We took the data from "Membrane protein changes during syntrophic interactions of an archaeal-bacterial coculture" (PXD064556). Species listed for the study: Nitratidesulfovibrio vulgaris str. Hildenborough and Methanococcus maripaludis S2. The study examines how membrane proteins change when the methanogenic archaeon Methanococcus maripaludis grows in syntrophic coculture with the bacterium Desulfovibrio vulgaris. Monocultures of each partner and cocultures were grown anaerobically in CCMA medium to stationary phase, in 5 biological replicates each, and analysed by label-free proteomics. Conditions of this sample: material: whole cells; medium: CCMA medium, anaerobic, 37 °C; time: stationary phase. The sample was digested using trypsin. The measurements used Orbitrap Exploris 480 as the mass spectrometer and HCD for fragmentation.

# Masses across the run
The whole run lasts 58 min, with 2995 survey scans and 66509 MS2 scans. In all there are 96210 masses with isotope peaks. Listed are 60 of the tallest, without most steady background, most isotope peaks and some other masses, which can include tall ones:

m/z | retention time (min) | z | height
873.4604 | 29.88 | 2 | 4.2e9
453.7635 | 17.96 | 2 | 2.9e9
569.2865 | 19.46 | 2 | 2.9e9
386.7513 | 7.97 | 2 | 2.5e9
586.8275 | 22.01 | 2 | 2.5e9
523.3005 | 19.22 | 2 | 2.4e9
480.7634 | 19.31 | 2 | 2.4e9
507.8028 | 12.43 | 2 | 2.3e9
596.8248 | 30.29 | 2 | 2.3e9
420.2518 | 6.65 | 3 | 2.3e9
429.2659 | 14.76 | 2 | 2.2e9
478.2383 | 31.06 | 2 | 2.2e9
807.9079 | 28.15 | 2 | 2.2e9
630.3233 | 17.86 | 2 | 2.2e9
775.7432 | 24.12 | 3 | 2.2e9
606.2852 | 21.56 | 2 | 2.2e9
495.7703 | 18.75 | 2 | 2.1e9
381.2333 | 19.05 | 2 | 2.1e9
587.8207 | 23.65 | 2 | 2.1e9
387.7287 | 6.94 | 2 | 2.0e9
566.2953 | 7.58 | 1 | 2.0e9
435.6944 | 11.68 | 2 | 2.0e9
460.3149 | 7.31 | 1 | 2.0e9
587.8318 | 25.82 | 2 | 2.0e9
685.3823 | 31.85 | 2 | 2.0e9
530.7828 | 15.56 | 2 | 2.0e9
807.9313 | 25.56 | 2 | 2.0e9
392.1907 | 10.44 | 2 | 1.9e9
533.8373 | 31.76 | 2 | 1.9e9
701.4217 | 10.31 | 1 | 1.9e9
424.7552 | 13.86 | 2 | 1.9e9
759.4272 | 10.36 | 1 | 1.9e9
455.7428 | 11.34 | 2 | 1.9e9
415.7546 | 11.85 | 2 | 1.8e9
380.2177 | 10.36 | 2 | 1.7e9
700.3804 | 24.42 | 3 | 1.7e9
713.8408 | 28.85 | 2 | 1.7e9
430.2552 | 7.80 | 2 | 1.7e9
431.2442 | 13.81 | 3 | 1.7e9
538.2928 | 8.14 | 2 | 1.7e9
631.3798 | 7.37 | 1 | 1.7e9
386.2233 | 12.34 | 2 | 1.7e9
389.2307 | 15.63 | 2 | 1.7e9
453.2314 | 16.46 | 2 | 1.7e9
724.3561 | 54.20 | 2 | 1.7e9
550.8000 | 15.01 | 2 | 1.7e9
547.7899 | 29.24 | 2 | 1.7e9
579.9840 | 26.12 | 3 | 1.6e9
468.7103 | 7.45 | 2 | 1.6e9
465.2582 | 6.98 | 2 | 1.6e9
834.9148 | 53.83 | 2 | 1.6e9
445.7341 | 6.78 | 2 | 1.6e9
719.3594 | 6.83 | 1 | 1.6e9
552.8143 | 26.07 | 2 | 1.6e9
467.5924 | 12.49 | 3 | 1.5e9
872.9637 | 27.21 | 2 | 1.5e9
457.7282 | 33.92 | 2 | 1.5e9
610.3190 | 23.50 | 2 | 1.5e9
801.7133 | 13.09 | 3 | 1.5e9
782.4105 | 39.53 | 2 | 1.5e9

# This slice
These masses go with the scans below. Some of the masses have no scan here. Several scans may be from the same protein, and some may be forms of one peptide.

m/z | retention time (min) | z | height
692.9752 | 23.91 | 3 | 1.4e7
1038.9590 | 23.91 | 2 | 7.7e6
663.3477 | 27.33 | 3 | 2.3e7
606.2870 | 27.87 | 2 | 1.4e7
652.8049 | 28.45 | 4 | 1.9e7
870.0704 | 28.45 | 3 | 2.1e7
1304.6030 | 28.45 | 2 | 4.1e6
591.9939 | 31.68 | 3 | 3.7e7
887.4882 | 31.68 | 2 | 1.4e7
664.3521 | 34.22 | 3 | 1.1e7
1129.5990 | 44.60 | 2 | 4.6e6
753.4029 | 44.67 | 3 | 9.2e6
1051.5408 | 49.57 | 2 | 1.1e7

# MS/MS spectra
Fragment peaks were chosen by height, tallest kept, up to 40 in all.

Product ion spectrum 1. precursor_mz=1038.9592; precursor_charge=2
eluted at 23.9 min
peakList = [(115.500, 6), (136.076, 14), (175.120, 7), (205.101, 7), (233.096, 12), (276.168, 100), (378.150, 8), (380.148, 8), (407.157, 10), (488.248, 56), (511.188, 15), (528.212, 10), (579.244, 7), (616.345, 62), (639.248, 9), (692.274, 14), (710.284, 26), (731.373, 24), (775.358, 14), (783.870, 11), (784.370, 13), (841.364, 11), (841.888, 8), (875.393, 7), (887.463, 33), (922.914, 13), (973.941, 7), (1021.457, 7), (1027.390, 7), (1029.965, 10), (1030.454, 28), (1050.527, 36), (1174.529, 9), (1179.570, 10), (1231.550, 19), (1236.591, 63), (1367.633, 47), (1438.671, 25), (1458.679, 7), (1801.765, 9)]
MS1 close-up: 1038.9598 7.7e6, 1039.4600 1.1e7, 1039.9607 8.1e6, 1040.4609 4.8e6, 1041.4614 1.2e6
Peptide: MTYDQAMGEYGVDKPDTR (prob. 99%)
Matched peaks:
immonium Y 136.076
y1 175.120
a2 205.101
b2 233.096
y2 276.168
b3-H2O 378.150
int TYD 380.148
int YDQ 407.157
y4 488.248
b4 511.188
y5 616.345
b5 639.248
b6-H2O 692.274
b6 710.284
y6 731.373
y14-NH3++ 775.358
y14++ 783.870
y14++ isotope 784.370
y8 887.463
y16++ 922.914
b9 1027.390
parent-NH3++ 1030.454
y9 1050.527
y10 1179.570
y11 1236.591
y12 1367.633
y13 1438.671
b16 1801.765

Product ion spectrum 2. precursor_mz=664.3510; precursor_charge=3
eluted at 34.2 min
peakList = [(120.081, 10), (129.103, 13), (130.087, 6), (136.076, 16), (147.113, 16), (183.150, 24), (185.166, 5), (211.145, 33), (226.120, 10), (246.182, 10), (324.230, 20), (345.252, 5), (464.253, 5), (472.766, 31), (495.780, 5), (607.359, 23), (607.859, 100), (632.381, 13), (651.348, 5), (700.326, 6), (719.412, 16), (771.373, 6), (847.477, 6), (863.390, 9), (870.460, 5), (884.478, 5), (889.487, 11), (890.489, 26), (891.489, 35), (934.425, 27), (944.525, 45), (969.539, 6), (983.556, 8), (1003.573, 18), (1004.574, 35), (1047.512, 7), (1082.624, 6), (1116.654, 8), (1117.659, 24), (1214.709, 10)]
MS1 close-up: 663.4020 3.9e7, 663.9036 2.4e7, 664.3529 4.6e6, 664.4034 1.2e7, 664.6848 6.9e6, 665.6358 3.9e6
Peptide: LNHGMFYALPQSPQIFK (prob. 99%)
Matched peaks:
immonium F 120.081
y1-H2O 129.103
y1-NH3 130.087
immonium Y 136.076
y1 147.113
y8-NH3++ 464.253
y8++ 472.766
y5 632.381
int PQSPQI 651.348
b6 700.326
y6 719.412
y7 847.477
b7 863.390
b8 934.425
y8 944.525
b9 1047.512

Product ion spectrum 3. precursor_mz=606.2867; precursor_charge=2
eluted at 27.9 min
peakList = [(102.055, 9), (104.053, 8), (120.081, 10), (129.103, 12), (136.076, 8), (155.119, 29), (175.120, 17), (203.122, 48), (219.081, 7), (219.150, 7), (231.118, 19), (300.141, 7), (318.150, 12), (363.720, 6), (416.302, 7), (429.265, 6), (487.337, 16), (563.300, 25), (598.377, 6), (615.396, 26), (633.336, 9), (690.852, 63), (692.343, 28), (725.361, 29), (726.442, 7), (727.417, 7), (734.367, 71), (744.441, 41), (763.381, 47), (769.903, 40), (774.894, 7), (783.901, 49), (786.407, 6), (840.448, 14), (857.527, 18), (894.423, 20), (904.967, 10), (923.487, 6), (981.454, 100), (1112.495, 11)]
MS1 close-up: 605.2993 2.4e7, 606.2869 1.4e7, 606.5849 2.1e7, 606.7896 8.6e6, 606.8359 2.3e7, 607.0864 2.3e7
Peptide: VMSMAEGLMSR (prob. 99%)
Matched peaks:
immonium E 102.055
immonium M 104.053
y1 175.120
a2 203.122
b2 231.118
b3-H2O 300.141
b3 318.150
y5 563.300
y6 692.343
y7 763.381
y8 894.423
y9 981.454
y10 1112.495

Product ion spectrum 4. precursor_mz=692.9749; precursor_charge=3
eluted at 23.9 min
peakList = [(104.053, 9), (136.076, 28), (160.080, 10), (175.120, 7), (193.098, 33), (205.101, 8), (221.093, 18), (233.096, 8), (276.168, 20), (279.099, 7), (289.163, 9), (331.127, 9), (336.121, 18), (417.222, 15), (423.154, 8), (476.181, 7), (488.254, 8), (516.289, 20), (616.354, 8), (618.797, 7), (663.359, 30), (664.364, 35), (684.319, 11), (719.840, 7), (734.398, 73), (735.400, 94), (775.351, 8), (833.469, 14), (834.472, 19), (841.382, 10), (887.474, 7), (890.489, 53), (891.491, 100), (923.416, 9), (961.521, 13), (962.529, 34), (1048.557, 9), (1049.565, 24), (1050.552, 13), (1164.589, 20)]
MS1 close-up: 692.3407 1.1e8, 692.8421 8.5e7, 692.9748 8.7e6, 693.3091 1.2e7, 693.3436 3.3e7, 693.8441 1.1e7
The same neutral mass as scan 1, in a different charge state and at about the same time. Recurring here: scan 1's b2, y1, y2 and y4.
Peptide: MTYDQAMGEYGVDKPDTR (prob. 99%)
Matched peaks:
immonium M 104.053
immonium Y 136.076
y1 175.120
a2 205.101
b2 233.096
y2 276.168
y4 488.254
y11++ 618.797
y12++ 684.319
y13++ 719.840
y14-NH3++ 775.351
y15++ 841.382
Further peaks fit a co-eluting peptide: GYDSAGVAFVQNR, charge 2, m/z 692.34; its peaks: b2 221.093, y2 289.163, b3 336.121, y3 417.222, b4 423.154, y4 516.289, y5 663.359, y6 734.398, y7 833.469, y8 890.489, y9 961.521, y10 1048.557

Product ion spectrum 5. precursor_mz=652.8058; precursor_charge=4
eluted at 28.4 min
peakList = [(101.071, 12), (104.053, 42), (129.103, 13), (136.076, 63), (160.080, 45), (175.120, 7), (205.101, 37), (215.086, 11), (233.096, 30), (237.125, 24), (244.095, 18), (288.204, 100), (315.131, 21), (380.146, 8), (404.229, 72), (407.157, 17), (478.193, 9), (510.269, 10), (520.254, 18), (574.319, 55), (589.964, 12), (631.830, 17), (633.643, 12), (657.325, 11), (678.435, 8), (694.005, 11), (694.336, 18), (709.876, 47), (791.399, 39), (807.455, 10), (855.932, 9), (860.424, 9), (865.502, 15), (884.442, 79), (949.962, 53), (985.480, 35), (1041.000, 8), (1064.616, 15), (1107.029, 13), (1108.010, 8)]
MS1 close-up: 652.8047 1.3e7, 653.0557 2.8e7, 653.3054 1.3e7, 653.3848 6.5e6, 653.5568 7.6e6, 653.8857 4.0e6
Compared with scan 1, the neutral mass is about 531.29 Da heavier. The peaks in common include scan 1's b2 and y1. Moved by the same mass: that scan's y2 to 807.455 (y6 here).
Peptide: MTYDQAMGEYGVDKPDTRFDLR (prob. 99%)
Matched peaks:
immonium Q 101.071
immonium M 104.053
immonium Y 136.076
y1 175.120
a2 205.101
b2-H2O 215.086
b2 233.096
int DQ 244.095
y2 288.204
int DQA 315.131
int TYD 380.146
y6++ 404.229
int YDQ 407.157
int YDQA 478.193
y8++ 510.269
int DTRF 520.254
y9++ 574.319
y15+++ 589.964
y10++ 631.830
y16+++ 633.643
y17+++ 657.325
y12++ 709.876
y6 807.455
y14++ 855.932
y15++ 884.442
y16++ 949.962
y17++ 985.480
y18-NH3++ 1041.000
y19++ 1107.029

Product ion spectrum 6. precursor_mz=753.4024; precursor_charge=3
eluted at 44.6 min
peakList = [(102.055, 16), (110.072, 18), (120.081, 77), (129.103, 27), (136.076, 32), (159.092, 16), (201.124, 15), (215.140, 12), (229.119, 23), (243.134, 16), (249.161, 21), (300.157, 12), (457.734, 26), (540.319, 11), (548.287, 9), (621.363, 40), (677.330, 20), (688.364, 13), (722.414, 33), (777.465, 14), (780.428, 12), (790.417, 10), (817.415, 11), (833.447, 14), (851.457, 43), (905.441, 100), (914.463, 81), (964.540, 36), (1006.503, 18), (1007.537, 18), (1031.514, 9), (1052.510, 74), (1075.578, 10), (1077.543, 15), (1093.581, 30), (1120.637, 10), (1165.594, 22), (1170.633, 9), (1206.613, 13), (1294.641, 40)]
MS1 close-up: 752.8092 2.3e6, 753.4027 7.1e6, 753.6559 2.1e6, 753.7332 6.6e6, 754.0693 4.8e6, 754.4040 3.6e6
Peptide: RYLDELDFLEIETPYLTK (prob. 90%)
Matched peaks:
immonium E 102.055
immonium F 120.081
y1-H2O 129.103
immonium Y 136.076
int LD-CO 201.124
int LT 215.140
int LD 229.119
int EL 243.134
b4 548.287
y5 621.363
b5 677.330
y6 722.414
b6 790.417
y7-H2O 833.447
y7 851.457
b7 905.441
y8 964.540
b8 1052.510
y9-H2O 1075.578
y9 1093.581
b9 1165.594
b10 1294.641

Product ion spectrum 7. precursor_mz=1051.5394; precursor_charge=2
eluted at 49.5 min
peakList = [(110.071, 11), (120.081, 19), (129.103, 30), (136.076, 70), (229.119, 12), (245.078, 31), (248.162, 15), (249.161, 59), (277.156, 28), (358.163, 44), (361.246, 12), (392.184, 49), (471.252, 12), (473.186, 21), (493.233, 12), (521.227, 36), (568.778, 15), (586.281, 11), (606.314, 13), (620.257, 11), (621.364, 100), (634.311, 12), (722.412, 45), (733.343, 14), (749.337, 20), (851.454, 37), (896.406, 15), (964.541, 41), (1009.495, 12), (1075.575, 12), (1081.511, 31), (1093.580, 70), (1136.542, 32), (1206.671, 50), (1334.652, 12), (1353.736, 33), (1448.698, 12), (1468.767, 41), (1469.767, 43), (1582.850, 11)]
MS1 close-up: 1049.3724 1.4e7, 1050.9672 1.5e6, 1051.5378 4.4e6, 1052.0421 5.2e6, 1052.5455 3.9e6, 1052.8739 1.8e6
Compared with scan 6, the neutral mass is about 156.12 Da lighter. Recurring here: that scan's y5, y6, y7, y8 and y9. Moved by the same mass: that scan's b6 to 634.311 (b5 here), b7 to 749.337 (b6 here), b8 to 896.406 (b7 here), b9 to 1009.495 (b8 here).
Peptide: YLDELDFLEIETPYLTK (prob. 99%)
Matched peaks:
immonium F 120.081
y1-H2O 129.103
immonium Y 136.076
int LD 229.119
int DE 245.078
y2 248.162
a2 249.161
b2 277.156
int LDE 358.163
y3 361.246
b3 392.184
int DELD 473.186
a4 493.233
b4 521.227
a5 606.314
y5 621.364
b5 634.311
y6 722.412
b6 749.337
y7 851.454
b7 896.406
y8 964.541
b8 1009.495
y9-H2O 1075.575
y9 1093.580
y10 1206.671
y11 1353.736
y12 1468.767
y12 isotope 1469.767

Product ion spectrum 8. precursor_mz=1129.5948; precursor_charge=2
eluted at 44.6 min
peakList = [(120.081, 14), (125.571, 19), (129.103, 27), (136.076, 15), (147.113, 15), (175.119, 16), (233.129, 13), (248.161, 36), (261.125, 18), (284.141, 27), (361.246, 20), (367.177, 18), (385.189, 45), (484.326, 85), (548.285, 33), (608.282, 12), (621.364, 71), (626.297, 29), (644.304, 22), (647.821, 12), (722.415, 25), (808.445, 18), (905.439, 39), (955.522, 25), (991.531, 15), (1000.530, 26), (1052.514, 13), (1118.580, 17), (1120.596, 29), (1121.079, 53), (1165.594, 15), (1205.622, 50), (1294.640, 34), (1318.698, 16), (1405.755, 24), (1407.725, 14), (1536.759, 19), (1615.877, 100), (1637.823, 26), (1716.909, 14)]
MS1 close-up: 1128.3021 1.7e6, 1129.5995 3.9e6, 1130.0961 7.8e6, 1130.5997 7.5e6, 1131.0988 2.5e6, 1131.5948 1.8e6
The same neutral mass as scan 6, in a different charge state and at about the same time. Recurring here: that scan's b4, b7, b8, b9, b10, y5 and y6.
Peptide: RYLDELDFLEIETPYLTK (prob. 99%)
Matched peaks:
immonium F 120.081
y1-H2O 129.103
immonium Y 136.076
y1 147.113
int PY-CO 233.129
y2 248.161
int PY 261.125
y3 361.246
b4 548.285
y5 621.364
b10++ 647.821
y6 722.415
b7 905.439
b8 1052.514
parent-H2O++ 1120.596
parent-NH3++ 1121.079
b9 1165.594
b10 1294.640
b11 1407.725
b12 1536.759
b13 1637.823
Further peaks fit a co-eluting peptide: SATPWTPLSISYGADLDPVIR, charge 2, m/z 1130.10; its peaks: y1 175.119, y4 484.326, b6 644.304, y9 955.522, y11 1205.622, y12 1318.698, y15 1615.877

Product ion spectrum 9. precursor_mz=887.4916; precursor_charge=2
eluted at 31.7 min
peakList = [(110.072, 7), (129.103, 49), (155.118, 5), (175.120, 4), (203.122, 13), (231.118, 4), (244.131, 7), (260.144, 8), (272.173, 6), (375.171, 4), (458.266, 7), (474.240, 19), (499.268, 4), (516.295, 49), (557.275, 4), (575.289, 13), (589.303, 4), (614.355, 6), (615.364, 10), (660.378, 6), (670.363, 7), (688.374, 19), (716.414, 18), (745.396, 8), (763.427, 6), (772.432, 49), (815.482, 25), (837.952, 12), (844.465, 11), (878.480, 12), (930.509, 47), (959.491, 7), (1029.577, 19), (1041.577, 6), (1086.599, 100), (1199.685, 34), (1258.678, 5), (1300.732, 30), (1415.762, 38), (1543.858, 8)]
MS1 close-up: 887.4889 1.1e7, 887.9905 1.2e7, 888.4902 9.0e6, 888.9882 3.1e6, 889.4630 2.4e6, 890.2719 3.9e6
Peptide: VMKDTLGVDVTVPFPR (prob. 99%)
Matched peaks:
y1 175.120
a2 203.122
b2 231.118
int KD 244.131
int MK 260.144
y2 272.173
int MKD 375.171
int KDTL 458.266
b4 474.240
y4-NH3 499.268
y4 516.295
b5-H2O 557.275
b5 575.289
y5 615.364
a6 660.378
b6-H2O 670.363
b6 688.374
y6 716.414
b7 745.396
y14-H2O++ 763.427
y14++ 772.432
y7 815.482
y15++ 837.952
b8 844.465
parent-H2O++ 878.480
y8 930.509
b9 959.491
y9 1029.577
y10 1086.599
y11 1199.685
b12 1258.678
y12 1300.732
y13 1415.762
y14 1543.858

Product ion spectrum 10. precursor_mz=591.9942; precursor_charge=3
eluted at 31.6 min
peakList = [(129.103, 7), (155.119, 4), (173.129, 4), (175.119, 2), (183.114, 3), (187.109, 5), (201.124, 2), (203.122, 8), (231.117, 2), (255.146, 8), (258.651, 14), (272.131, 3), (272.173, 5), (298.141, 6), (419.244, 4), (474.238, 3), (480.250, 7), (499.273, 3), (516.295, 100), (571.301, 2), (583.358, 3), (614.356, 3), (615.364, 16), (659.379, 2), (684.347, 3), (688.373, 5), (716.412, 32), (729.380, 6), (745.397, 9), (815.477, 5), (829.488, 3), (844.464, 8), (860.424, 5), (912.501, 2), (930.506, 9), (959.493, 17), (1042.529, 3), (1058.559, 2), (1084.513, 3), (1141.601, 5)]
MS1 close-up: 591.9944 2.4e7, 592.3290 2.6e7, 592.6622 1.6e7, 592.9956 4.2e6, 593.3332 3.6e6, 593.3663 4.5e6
Same neutral mass as scan 9, at another charge and at about the same time. Shared peaks include that scan's b9, y1, y2, y4, y5, y6, y7 and y8.
Peptide: VMKDTLGVDVTVPFPR (prob. 99%)
Matched peaks:
int VT-CO 173.129
y1 175.119
int VT-H2O 183.114
int VT 201.124
a2 203.122
b2 231.117
y2-NH3 255.146
y4++ 258.651
y2 272.173
y3 419.244
b4 474.238
b9++ 480.250
y4-NH3 499.273
y4 516.295
b11-H2O++ 571.301
y5 615.364
b6 688.373
y6 716.412
b7 745.397
y7 815.477
b8 844.464
y8-H2O 912.501
y8 930.506
b9 959.493
b10 1058.559
b11-H2O 1141.601

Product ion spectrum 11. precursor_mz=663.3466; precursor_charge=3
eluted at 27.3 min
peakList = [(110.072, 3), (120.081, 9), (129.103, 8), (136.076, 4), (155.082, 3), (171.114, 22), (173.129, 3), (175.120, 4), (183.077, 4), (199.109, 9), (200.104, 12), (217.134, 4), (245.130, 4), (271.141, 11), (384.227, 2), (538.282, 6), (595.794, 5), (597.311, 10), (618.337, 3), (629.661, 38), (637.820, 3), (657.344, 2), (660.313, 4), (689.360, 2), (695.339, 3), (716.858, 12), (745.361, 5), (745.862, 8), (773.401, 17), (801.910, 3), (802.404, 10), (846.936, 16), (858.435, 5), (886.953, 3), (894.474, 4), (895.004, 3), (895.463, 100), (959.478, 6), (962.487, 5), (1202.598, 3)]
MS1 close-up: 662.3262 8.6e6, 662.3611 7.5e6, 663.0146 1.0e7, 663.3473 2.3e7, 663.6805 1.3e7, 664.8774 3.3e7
Peptide: TPPFLIEDRTEASENLR (prob. 99%)
Matched peaks:
immonium F 120.081
a2 171.114
y1 175.120
b2 199.109
int PF-CO 217.134
int PF 245.130
y9++ 538.282
y10++ 595.794
y15+++ 597.311
y16+++ 629.661
parent-H2O+++ 657.344
y11++ 660.313
y6 689.360
y12++ 716.858
y13++ 773.401
y14++ 846.936
y15-NH3++ 886.953
y15++ 895.463

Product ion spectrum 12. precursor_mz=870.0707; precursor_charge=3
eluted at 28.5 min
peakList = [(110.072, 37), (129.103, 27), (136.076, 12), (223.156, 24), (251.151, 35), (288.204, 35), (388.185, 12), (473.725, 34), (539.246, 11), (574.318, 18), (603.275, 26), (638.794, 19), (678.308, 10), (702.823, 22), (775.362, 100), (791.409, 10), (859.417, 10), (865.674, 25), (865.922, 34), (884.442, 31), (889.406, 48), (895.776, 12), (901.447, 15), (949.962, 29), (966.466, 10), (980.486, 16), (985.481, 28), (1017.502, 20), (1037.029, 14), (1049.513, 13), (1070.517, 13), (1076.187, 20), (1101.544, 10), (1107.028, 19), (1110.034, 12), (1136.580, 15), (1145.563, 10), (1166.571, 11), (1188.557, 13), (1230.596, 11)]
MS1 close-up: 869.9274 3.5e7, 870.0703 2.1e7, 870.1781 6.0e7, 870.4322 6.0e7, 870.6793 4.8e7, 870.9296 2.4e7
The same neutral mass as scan 5, in a different charge state and at about the same time. Shared peaks include scan 5's y2, y9++, y15++, y16++, y17++ and y19++.
Peptide: MTYDQAMGEYGVDKPDTRFDLR (prob. 90%)
Matched peaks:
immonium Y 136.076
y2 288.204
y9++ 574.318
y13++ 791.409
y15++ 884.442
y16++ 949.962
y17++ 985.481
y18++ 1049.513
y19++ 1107.028
y20++ 1188.557
Further peaks fit a co-eluting peptide: HLESLHNDMQAQLNKMQAELQKNPGEETSR, charge 4, m/z 869.93; its peaks: b2 251.151, y6 678.308, y7 775.362, y8 889.406, y9 1017.502, y10 1145.563

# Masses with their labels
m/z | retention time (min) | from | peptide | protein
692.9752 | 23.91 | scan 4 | MTYDQAMGEYGVDKPDTR | aspS
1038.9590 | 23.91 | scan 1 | MTYDQAMGEYGVDKPDTR | aspS
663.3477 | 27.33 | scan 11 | TPPFLIEDRTEASENLR | aspS
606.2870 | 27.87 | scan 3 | VMSMAEGLMSR | aspS
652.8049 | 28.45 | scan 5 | MTYDQAMGEYGVDKPDTRFDLR | aspS
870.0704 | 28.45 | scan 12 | MTYDQAMGEYGVDKPDTRFDLR | aspS
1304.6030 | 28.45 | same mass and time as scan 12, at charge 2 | MTYDQAMGEYGVDKPDTRFDLR | aspS
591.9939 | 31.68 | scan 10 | VMKDTLGVDVTVPFPR | aspS
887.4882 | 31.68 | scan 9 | VMKDTLGVDVTVPFPR | aspS
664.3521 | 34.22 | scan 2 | LNHGMFYALPQSPQIFK | aspS
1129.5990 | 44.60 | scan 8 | RYLDELDFLEIETPYLTK | aspS
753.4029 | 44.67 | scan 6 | RYLDELDFLEIETPYLTK | aspS
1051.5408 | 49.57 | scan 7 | YLDELDFLEIETPYLTK | aspS

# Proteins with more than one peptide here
- Scans 1, 2, 3, 4, 5, 6, 7, 8, 9, 10, 11 and 12: 8 peptides of Aspartate--tRNA(Asp/Asn) ligase (aspS, Q725Q7, Nitratidesulfovibrio vulgaris). These scans cover residues 130-146, 175-192, 207-223 and 269-317 of its 610 residues.